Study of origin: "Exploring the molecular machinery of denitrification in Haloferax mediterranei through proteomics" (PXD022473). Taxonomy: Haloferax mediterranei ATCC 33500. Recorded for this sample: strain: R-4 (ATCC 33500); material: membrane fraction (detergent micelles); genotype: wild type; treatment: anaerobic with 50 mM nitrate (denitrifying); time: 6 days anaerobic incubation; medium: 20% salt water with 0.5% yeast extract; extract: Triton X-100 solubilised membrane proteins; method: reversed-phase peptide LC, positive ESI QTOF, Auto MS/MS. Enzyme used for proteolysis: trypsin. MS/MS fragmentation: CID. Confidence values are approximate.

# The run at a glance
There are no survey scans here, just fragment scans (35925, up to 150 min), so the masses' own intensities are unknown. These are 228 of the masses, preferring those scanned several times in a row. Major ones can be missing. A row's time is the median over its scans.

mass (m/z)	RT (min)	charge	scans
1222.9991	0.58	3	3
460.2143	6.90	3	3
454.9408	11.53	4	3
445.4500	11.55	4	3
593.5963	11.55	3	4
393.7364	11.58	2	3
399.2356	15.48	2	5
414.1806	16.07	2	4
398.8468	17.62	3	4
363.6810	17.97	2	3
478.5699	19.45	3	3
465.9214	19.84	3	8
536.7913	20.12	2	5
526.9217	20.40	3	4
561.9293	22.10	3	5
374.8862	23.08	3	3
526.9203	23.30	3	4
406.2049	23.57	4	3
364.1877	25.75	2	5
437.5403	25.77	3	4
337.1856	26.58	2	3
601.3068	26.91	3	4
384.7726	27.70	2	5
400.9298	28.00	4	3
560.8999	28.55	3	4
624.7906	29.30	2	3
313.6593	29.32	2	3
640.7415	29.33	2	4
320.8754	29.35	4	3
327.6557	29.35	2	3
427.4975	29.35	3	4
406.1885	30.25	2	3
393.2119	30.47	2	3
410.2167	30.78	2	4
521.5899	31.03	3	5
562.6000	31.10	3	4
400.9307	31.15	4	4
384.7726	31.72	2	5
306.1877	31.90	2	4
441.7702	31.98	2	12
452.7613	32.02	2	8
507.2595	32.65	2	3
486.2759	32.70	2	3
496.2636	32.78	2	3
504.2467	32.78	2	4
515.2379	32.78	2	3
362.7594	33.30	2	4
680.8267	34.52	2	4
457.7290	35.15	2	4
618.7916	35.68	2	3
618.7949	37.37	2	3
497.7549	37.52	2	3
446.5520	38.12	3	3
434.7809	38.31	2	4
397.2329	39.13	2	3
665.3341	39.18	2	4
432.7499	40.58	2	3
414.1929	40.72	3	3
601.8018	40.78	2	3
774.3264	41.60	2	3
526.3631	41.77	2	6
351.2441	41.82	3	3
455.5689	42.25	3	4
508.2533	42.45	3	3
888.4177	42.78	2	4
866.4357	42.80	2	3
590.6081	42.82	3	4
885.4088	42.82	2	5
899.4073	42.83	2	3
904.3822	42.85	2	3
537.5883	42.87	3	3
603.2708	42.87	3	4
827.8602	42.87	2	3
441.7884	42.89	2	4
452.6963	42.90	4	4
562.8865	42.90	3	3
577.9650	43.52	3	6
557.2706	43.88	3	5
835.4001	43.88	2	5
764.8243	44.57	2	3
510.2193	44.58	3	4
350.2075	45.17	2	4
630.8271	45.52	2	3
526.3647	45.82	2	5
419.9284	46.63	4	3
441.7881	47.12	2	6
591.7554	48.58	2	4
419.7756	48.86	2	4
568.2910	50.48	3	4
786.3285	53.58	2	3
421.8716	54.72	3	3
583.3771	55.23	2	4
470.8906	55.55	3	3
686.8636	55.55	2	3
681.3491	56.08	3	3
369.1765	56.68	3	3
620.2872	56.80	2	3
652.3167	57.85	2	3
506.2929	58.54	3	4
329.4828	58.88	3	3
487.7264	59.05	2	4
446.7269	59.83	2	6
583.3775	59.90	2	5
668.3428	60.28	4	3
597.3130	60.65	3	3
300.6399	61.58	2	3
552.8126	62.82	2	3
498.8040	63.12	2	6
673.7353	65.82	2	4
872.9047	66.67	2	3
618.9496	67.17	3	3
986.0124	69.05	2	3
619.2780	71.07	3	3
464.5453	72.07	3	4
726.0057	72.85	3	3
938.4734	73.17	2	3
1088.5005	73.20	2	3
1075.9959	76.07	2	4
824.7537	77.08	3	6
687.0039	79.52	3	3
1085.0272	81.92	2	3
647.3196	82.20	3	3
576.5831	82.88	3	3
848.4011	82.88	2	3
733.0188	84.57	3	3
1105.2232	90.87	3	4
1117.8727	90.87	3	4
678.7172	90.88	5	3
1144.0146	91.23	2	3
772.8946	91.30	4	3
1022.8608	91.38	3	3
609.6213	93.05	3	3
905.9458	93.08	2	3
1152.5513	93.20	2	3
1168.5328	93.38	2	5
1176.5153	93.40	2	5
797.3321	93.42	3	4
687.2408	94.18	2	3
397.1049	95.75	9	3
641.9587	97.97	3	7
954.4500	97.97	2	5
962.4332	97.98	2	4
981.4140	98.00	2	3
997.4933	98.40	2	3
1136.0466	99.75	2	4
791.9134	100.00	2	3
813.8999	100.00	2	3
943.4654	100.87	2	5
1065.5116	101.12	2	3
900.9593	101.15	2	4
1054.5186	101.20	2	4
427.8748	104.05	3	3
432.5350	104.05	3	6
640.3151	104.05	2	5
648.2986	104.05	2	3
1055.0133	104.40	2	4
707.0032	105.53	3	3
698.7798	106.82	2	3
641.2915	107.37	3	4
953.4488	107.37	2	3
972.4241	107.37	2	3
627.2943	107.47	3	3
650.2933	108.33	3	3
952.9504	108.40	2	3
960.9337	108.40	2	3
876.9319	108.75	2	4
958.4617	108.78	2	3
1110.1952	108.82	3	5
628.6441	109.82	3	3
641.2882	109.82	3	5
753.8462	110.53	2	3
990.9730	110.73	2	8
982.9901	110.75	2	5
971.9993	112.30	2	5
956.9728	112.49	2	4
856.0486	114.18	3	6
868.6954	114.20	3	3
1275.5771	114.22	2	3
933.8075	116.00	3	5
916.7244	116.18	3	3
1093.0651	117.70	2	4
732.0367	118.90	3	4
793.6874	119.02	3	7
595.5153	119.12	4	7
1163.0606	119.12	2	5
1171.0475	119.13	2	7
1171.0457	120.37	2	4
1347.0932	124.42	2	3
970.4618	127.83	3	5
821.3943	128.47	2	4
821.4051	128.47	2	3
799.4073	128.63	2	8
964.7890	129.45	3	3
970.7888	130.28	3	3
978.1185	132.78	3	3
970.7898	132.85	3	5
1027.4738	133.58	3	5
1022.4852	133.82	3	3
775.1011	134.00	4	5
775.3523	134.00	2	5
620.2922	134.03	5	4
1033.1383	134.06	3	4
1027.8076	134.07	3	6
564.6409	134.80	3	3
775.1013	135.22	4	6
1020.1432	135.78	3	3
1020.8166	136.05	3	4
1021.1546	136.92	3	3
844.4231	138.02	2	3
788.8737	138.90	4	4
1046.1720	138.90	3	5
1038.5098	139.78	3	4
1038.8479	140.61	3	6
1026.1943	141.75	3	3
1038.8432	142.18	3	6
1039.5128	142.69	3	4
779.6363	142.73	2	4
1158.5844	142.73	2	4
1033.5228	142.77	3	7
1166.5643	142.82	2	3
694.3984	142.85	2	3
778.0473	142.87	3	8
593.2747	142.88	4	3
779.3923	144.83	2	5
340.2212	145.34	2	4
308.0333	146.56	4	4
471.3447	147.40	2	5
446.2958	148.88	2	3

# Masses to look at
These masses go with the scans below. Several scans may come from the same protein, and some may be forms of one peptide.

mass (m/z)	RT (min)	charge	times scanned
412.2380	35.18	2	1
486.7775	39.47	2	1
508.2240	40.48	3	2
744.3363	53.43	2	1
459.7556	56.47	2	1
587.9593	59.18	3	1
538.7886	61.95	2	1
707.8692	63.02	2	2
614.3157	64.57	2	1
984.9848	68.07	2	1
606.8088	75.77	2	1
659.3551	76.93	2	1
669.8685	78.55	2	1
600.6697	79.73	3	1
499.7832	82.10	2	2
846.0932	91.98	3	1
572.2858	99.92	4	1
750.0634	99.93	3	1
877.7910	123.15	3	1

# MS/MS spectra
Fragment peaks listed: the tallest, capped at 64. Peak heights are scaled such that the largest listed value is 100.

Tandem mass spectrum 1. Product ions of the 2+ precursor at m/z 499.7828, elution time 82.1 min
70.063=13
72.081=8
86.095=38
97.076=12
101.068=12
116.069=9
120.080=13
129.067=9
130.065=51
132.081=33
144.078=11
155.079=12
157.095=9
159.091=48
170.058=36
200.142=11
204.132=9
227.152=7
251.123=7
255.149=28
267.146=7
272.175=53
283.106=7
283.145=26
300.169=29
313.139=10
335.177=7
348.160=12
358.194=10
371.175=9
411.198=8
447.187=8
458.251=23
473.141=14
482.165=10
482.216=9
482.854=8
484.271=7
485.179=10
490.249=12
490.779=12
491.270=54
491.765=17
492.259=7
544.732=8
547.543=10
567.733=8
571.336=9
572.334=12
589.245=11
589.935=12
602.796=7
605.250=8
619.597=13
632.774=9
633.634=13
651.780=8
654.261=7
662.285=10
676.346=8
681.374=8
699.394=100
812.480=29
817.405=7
Likeliest peptide: WLGALPWR
Assignment confidence: fairly high, 95%
Annotated peaks:
458.251  y3
571.336  y4
699.394  y6
812.480  y7
300.169  b2
272.175  a2
490.779  precursor-18^2
491.270  precursor-17^2
70.063  immonium P
86.095  immonium L/I
159.091  immonium W

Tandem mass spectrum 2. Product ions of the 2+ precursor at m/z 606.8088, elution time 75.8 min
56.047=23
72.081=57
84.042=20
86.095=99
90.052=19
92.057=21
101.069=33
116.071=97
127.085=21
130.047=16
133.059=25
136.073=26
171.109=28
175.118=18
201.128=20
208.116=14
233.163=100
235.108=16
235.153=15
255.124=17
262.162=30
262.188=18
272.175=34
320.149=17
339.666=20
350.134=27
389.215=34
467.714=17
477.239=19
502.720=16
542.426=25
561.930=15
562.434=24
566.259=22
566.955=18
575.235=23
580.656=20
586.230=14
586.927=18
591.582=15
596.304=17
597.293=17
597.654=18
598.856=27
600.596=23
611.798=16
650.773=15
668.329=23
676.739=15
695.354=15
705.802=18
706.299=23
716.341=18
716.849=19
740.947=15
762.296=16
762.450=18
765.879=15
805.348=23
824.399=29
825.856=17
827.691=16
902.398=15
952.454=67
Likeliest peptide: FIQEFEFRP
Assignment confidence: high, 98%
Annotated peaks:
116.071  y1
272.175  y2
695.354  y5
824.399  y6
952.454  y7
389.215  b3
339.666  y5-17^2
233.163  a2
86.095  immonium L/I

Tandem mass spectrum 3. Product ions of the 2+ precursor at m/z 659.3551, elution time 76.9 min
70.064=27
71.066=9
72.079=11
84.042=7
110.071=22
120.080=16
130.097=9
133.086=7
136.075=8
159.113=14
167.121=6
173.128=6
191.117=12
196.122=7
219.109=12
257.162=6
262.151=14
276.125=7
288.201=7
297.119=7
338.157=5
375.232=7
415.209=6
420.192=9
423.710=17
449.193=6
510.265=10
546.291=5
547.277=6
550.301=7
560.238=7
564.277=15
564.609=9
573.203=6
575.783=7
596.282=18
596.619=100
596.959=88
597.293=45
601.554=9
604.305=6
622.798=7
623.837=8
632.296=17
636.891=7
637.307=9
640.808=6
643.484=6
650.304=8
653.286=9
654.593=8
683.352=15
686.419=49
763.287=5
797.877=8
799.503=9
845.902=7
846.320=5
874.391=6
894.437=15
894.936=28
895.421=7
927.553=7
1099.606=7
Likeliest peptide: AFGDQIPTLLSR
Assignment confidence: fairly high, 90%
Annotated peaks:
262.151  y2
375.232  y3
686.419  y6
799.503  y7
927.553  y8
1099.606  y10
550.301  y10^2
623.837  y11^2
219.109  b2
632.296  b6
191.117  a2
604.305  a6
70.064  immonium P
84.042  immonium Q-17
120.080  immonium F

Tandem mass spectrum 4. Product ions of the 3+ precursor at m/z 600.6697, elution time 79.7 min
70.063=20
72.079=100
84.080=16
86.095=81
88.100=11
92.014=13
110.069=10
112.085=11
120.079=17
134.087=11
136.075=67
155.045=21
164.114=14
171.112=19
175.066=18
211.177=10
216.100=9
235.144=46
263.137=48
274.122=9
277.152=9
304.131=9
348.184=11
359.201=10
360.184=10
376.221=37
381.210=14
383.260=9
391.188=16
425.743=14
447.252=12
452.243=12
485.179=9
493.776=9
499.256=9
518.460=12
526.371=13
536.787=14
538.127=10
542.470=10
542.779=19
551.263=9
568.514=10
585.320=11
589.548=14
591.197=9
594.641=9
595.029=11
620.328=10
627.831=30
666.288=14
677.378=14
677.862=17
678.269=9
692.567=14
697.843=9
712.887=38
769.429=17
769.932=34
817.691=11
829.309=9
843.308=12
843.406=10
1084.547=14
Likeliest peptide: VYLAVGISGAVQHVAGMK
Assignment confidence: fairly high, 90%
Annotated peaks:
1084.547  y11
542.779  y11^2
627.831  y13^2
677.378  y14^2
712.887  y15^2
769.429  y16^2
263.137  b2
376.221  b3
447.252  b4
235.144  a2
171.112  internal-AV
277.152  internal-YL
72.079  immonium V
84.080  immonium K-17
86.095  immonium L/I
110.069  immonium H
136.075  immonium Y

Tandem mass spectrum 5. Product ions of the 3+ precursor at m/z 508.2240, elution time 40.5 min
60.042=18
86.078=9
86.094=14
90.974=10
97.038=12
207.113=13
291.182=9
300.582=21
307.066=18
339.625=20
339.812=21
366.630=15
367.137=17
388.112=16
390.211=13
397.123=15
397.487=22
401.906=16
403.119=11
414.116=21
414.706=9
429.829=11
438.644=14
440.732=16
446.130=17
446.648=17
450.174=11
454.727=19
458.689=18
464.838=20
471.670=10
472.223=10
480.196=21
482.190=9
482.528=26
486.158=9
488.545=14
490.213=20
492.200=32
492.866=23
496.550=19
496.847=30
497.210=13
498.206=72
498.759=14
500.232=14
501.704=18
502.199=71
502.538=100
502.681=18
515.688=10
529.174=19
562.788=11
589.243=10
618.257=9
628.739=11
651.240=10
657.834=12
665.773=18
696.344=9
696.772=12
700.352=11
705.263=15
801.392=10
Likeliest peptide: unidentified

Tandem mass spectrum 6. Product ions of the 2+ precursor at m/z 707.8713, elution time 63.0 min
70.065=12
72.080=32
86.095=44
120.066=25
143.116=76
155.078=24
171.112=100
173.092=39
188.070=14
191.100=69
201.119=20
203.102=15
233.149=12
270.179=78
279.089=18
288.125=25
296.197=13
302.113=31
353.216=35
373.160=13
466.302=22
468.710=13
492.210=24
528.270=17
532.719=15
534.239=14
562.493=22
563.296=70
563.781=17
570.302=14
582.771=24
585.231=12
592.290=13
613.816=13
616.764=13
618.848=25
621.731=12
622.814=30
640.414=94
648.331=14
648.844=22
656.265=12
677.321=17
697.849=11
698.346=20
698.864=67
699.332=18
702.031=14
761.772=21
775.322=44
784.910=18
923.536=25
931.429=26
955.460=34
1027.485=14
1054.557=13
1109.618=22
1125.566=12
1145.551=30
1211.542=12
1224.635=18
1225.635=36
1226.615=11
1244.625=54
Likeliest peptide: AVVTIRPGEWDAT
Assignment confidence: high, 99%
Annotated peaks:
120.066  y1
191.100  y2
492.210  y4
775.322  y7
931.429  y8
1145.551  y10
1244.625  y11
622.814  y11^2
171.112  b2
270.179  b3
640.414  b6
923.536  b9
1109.618  b10
1224.635  b11
648.331  b12^2
173.092  y2-18
288.125  y3-18
1027.485  y9-17
1226.615  y11-18
613.816  y11-18^2
353.216  b4-18
466.302  b5-18
143.116  a2
698.864  precursor-18^2
302.113  internal-WD
585.231  internal-PGEWD
656.265  internal-PGEWDA
70.065  immonium P
72.080  immonium V
86.095  immonium L/I

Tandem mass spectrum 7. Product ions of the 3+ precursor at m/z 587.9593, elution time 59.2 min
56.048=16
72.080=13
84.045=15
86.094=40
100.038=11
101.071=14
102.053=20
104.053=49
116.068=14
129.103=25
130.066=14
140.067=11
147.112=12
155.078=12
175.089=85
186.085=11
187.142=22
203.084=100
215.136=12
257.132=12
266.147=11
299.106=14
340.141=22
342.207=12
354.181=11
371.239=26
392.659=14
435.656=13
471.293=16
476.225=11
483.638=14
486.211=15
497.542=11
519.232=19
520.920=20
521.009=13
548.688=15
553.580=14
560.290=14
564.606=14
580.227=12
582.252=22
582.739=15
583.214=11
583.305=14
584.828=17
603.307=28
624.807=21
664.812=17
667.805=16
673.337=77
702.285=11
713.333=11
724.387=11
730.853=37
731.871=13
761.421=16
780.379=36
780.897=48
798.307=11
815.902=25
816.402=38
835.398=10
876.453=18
Likeliest peptide: MAVDPEDKDYLNVRP
Assignment confidence: high, 99%
Annotated peaks:
116.068  y1
371.239  y3
761.421  y6
876.453  y7
560.290  y9^2
624.807  y10^2
673.337  y11^2
730.853  y12^2
780.379  y13^2
815.902  y14^2
203.084  b2
582.739  b10^2
664.812  y11-17^2
175.089  a2
72.080  immonium V
86.094  immonium L/I
102.053  immonium E
104.053  immonium M
816.402  y14^2 M+1

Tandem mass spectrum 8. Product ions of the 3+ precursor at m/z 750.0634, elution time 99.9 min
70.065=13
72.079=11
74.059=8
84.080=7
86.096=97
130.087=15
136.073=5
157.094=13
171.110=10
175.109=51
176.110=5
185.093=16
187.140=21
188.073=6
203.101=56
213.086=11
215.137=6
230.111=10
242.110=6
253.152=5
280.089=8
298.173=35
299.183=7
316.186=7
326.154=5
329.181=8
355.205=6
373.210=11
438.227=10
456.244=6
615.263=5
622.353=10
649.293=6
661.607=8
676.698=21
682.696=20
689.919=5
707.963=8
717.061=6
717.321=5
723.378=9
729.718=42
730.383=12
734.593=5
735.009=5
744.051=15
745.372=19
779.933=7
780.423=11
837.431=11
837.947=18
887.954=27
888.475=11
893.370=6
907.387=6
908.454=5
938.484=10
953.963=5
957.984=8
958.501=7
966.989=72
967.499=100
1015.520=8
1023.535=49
Likeliest peptide: TTIGTTDVSEVRDELETLIR
Assignment confidence: fairly high, 90%
Annotated peaks:
622.353  y10^2
730.383  y12^2
779.933  y13^2
837.431  y14^2
887.954  y15^2
938.484  y16^2
966.989  y17^2
1023.535  y18^2
682.696  y18^3
203.101  b2
316.186  b3
373.210  b4
957.984  y17-18^2
958.501  y17-17^2
185.093  b2-18
298.173  b3-18
456.244  b5-18
74.059  a1
175.109  a2
744.051  precursor-18^3
215.137  internal-TI
72.079  immonium V
86.096  immonium L/I
176.110  a2 M+1
967.499  y17^2 M+1

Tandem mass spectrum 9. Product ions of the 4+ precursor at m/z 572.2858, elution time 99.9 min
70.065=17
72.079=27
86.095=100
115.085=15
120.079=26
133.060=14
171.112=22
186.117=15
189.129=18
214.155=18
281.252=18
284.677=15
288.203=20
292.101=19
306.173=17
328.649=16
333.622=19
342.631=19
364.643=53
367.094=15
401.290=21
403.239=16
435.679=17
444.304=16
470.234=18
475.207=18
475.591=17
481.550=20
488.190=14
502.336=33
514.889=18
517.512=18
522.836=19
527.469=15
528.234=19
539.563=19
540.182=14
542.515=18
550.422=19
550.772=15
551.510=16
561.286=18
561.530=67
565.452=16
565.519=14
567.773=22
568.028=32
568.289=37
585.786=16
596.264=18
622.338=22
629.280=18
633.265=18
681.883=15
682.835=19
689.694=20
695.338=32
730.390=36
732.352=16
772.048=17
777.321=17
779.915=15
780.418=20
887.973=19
Likeliest peptide: TTIGTTDVSEVRDELETLIR and a potassium ion in place of a proton (+37.956 Da), position not fixed by the fragments
Assignment confidence: very low, 35%
Annotated peaks:
288.203  y2
401.290  y3
502.336  y4
730.390  y12^2
779.915  y13^2
695.338  y18^3
567.773  precursor-18^4
568.028  precursor-17^4
72.079  immonium V
86.095  immonium L/I
780.418  y13^2 M+1

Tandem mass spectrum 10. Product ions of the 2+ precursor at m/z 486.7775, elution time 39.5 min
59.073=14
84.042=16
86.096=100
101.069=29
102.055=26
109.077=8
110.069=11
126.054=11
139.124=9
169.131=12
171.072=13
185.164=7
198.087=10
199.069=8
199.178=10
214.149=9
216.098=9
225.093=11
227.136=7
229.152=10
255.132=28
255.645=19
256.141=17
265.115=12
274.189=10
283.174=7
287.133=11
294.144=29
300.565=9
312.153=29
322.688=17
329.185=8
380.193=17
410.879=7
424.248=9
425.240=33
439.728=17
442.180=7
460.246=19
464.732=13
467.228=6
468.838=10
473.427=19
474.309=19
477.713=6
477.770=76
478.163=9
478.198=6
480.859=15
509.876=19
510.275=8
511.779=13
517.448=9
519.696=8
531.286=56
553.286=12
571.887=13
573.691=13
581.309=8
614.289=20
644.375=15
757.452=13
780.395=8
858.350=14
Likeliest peptide: QSILAGEVR
Assignment confidence: high, 99%
Annotated peaks:
274.189  y2
460.246  y4
531.286  y5
644.375  y6
322.688  y6^2
757.452  y7
216.098  b2
329.185  b3
198.087  b2-18
199.069  b2-17
312.153  b3-17
424.248  b4-18
425.240  b4-17
477.770  precursor-18^2
86.096  immonium L/I
102.055  immonium E

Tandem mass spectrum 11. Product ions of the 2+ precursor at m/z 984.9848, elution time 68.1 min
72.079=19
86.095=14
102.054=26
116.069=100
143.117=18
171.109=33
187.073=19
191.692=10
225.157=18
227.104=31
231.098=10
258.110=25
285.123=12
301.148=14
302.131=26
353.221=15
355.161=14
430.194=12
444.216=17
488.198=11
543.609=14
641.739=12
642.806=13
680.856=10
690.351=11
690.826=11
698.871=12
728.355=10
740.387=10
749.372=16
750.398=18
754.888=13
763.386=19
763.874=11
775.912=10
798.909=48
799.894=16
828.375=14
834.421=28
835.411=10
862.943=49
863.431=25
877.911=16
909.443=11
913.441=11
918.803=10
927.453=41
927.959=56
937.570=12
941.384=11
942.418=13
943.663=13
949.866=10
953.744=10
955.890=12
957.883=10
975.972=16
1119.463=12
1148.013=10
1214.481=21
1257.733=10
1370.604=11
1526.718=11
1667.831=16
Likeliest peptide: AVVTIRPGEWDATEAAGEP
Assignment confidence: low, 60%
Annotated peaks:
116.069  y1
302.131  y3
444.216  y5
171.109  b2
698.871  b13^2
763.386  b14^2
798.909  b15^2
1667.831  b16
834.421  b16^2
862.943  b17^2
927.453  b18^2
227.104  y2-18
355.161  y4-18
1214.481  y12-18
353.221  b4-18
690.351  b13-17^2
754.888  b14-17^2
143.117  a2
975.972  precursor-18^2
187.073  internal-GE
231.098  internal-TE
258.110  internal-AGE
72.079  immonium V
86.095  immonium L/I
102.054  immonium E
927.959  b18^2 M+1

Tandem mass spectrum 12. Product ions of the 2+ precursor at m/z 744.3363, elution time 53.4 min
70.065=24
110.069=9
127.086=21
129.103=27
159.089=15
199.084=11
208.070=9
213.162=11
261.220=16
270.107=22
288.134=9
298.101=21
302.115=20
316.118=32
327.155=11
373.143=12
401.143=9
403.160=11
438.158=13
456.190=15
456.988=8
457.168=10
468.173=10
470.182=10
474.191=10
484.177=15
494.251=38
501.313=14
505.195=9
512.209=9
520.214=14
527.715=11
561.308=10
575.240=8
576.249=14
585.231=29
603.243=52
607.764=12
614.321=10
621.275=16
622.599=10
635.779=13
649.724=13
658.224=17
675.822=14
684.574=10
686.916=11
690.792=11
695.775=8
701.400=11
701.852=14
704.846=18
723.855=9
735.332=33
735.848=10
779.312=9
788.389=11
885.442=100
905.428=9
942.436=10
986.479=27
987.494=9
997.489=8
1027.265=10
Likeliest peptide: EADWTPGDDIVNR
Assignment confidence: fairly high, 90%
Annotated peaks:
501.313  y4
788.389  y7
885.442  y8
986.479  y9
316.118  b3
603.243  b5
635.779  y11-17^2
298.101  b3-18
484.177  b4-18
585.231  b5-18
735.332  precursor-18^2
270.107  internal-PGD
403.160  internal-DWT
70.065  immonium P
159.089  immonium W

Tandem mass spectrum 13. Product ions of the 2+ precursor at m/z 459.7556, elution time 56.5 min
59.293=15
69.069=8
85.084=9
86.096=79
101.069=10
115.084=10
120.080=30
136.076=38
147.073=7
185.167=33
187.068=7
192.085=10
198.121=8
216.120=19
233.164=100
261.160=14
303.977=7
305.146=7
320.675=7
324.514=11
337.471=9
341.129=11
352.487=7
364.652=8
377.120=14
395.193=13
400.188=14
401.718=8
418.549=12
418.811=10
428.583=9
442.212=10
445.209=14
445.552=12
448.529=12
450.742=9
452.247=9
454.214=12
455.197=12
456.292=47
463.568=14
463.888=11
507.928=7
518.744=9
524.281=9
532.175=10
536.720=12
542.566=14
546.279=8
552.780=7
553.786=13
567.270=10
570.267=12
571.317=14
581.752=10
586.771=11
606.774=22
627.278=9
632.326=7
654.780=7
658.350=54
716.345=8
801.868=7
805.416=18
Likeliest peptide: LFSDPLAR
Assignment confidence: high, 98%
Annotated peaks:
456.292  y4
571.317  y5
658.350  y6
805.416  y7
261.160  b2
320.675  y6-18^2
445.209  b4-18
233.164  a2
86.096  immonium L/I
120.080  immonium F

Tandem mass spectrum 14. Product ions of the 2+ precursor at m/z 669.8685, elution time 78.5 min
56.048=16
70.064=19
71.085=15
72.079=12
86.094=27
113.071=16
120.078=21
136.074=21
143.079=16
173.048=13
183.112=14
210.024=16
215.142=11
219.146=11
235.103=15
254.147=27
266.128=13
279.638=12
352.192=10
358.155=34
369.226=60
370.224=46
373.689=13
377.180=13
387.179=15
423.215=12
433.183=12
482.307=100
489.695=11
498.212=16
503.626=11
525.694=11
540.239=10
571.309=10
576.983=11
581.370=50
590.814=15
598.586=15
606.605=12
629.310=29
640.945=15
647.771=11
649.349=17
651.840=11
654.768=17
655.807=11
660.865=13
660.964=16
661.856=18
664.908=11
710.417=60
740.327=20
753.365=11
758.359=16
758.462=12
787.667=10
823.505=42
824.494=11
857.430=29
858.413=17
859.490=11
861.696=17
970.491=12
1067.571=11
Likeliest peptide: GTLDELEVIPRP
Assignment confidence: high, 99%
Annotated peaks:
369.226  y3
482.307  y4
581.370  y5
710.417  y6
823.505  y7
629.310  b6
758.359  b7
857.430  b8
970.491  b9
1067.571  b10
352.192  y3-17
254.147  b3-18
498.212  b5-18
660.865  precursor-18^2
70.064  immonium P
72.079  immonium V
86.094  immonium L/I

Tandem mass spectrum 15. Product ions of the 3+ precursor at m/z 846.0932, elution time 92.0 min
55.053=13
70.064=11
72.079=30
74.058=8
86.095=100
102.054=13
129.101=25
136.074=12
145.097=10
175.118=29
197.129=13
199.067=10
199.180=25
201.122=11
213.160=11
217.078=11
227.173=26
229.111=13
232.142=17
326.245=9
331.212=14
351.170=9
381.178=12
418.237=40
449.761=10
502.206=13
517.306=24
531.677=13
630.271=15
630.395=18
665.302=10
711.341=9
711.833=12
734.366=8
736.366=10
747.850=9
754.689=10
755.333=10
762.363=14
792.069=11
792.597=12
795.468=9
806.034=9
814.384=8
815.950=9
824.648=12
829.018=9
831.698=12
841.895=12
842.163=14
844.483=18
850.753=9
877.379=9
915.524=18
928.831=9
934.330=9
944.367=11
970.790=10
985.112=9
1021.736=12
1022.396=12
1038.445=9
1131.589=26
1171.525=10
Likeliest peptide: VTGFEEVGSGDVDISEADVLVSVGR
Assignment confidence: fairly high, 90%
Annotated peaks:
175.118  y1
232.142  y2
331.212  y3
418.237  y4
517.306  y5
630.395  y6
844.483  y8
915.524  y9
1131.589  y11
201.122  b2
762.363  b7
449.761  y9-17^2
734.366  a7
72.079  immonium V
86.095  immonium L/I
102.054  immonium E

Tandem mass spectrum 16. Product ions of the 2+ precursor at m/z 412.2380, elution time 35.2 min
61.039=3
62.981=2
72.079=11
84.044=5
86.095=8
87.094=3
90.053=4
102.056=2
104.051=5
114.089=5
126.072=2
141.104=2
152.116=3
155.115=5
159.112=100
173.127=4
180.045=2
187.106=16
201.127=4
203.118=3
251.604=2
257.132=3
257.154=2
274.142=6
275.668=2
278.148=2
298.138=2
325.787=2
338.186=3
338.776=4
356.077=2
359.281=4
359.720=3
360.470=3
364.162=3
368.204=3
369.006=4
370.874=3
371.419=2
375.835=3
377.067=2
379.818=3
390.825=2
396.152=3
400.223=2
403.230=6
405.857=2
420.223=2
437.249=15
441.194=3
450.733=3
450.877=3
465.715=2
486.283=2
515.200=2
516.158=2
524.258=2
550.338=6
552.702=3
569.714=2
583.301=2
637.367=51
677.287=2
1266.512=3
Likeliest peptide: SVSIVYR
Assignment confidence: medium, 75%
Annotated peaks:
338.186  y2
437.249  y3
550.338  y4
275.668  y4^2
637.367  y5
187.106  b2
274.142  b3
486.283  b5
420.223  y3-17
359.720  y6-18^2
159.112  a2
403.230  precursor-18^2
72.079  immonium V
86.095  immonium L/I

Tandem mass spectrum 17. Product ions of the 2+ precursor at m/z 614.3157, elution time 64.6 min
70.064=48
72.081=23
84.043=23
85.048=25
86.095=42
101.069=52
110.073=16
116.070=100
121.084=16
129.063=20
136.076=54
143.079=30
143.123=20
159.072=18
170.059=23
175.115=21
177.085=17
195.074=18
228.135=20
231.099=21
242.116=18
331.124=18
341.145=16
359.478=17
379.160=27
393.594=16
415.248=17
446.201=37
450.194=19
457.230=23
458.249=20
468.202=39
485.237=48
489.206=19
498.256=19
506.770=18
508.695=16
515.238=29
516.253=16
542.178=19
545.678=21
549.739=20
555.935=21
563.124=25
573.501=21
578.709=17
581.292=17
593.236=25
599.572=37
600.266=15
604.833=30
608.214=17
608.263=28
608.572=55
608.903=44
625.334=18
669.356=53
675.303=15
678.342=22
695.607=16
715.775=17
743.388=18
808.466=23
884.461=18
Likeliest peptide: GAENIIAINTDP
Assignment confidence: low, 60%
Annotated peaks:
116.070  y1
231.099  y2
743.388  y7
485.237  b5
669.356  b7
468.202  b5-17
581.292  b6-17
101.069  a2
331.124  internal-NTD
70.064  immonium P
84.043  immonium E-18
86.095  immonium L/I

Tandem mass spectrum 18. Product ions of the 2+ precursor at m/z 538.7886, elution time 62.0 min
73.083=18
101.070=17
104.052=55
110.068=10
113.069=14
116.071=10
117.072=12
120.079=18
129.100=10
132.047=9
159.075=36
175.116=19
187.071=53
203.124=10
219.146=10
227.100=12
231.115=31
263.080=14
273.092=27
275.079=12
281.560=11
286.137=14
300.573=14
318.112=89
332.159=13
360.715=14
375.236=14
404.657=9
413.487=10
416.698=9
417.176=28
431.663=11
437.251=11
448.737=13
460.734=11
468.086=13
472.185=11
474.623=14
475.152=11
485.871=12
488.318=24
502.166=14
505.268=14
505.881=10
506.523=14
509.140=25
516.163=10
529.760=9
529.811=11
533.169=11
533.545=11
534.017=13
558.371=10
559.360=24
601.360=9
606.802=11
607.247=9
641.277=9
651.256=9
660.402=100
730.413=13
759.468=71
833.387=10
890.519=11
Likeliest peptide: DAMVTALSIR
Assignment confidence: fairly high, 90%
Annotated peaks:
175.116  y1
375.236  y3
488.318  y4
559.360  y5
660.402  y6
759.468  y7
890.519  y8
187.071  b2
318.112  b3
417.176  b4
437.251  y8-17^2
159.075  a2
231.115  internal-MV
104.052  immonium M

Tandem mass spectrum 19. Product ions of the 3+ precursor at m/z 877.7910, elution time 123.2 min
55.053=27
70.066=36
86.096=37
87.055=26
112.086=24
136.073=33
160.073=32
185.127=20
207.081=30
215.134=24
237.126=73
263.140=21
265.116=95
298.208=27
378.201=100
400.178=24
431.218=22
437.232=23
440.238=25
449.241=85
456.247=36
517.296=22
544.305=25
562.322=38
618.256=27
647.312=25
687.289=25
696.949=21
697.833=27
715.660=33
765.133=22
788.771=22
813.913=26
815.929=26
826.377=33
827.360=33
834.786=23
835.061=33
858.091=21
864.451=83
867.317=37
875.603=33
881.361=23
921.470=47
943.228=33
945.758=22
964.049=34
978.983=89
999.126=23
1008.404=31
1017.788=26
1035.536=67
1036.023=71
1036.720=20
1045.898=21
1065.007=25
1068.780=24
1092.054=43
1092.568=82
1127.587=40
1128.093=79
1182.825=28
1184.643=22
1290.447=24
Likeliest peptide: TYLALLDNPGSTVAELAEVLDRDR
Assignment confidence: fairly high, 90%
Annotated peaks:
815.929  y15^2
864.451  y16^2
921.470  y17^2
978.983  y18^2
1035.536  y19^2
1092.054  y20^2
1127.587  y21^2
265.116  b2
378.201  b3
449.241  b4
562.322  b5
544.305  b5-18
237.126  a2
456.247  internal-LLDN
70.066  immonium P
86.096  immonium L/I
87.055  immonium N
112.086  immonium R-17
136.073  immonium Y
1128.093  y21^2 M+1

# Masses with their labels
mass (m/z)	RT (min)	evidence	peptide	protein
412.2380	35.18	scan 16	SVSIVYR (uncertain)	gltP, if the peptide is right
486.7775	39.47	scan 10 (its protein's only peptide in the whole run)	QSILAGEVR	ADP-ribose pyrophosphatase, Mut/nudix family protein (M0ISB1) (rests on one peptide)
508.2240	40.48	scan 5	not assigned	-
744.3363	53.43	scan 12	EADWTPGDDIVNR	oppC
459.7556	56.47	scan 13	LFSDPLAR	cbaA
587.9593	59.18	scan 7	MAVDPEDKDYLNVRP	SpoOM family protein (I3RA56)
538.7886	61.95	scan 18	DAMVTALSIR	gltP
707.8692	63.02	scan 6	AVVTIRPGEWDAT	etfA
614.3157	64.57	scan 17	GAENIIAINTDP (uncertain)	etfA, if the peptide is right
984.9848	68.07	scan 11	AVVTIRPGEWDATEAAGEP (uncertain)	etfA, if the peptide is right
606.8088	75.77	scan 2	FIQEFEFRP	SpoOM family protein (I3RA56)
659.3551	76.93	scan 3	AFGDQIPTLLSR	oppC
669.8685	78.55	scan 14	GTLDELEVIPRP	SpoOM family protein (I3RA56)
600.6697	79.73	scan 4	VYLAVGISGAVQHVAGMK	etfA
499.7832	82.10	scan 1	WLGALPWR	cbaA
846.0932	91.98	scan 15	VTGFEEVGSGDVDISEADVLVSVGR	etfA
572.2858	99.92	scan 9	TTIGTTDVSEVRDELETLIR, carrying a potassium ion in place of a proton (+37.956 Da) at an undetermined site (only a guess)	SpoOM family protein (I3RA56), if the peptide is right
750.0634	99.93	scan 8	TTIGTTDVSEVRDELETLIR	SpoOM family protein (I3RA56)
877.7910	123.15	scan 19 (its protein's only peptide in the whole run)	TYLALLDNPGSTVAELAEVLDRDR	MarR family transcriptional regulator (I3R8R6) (rests on one peptide)

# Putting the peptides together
- Scans 1 and 13: 2 peptides of B(O/a)3-type cytochrome-c oxidase subunit 1 (cbaA, I3R353). These scans cover residues 260-267 and 336-343 of its 589 residues.
- Scans 2, 7, 8 and 14: 4 peptides of SpoOM family protein (HFX_5285, I3RA56). These scans cover residues 115-129, 166-174, 181-192 and 223-242 of its 245 residues. Scan 9 may belong here too.
- Scans 3 and 12: 2 peptides of ABC transporter permease (oppC, I3R0P4). These scans cover residues 66-77 and 135-147 of its 479 residues.
- Scans 4, 6 and 15: 3 peptides of Electron transfer flavoprotein alpha-subunit (etfA, I3R1B9). These scans cover residues 149-161, 185-209 and 260-277 of its 317 residues. Scans 11 and 17 may belong here too.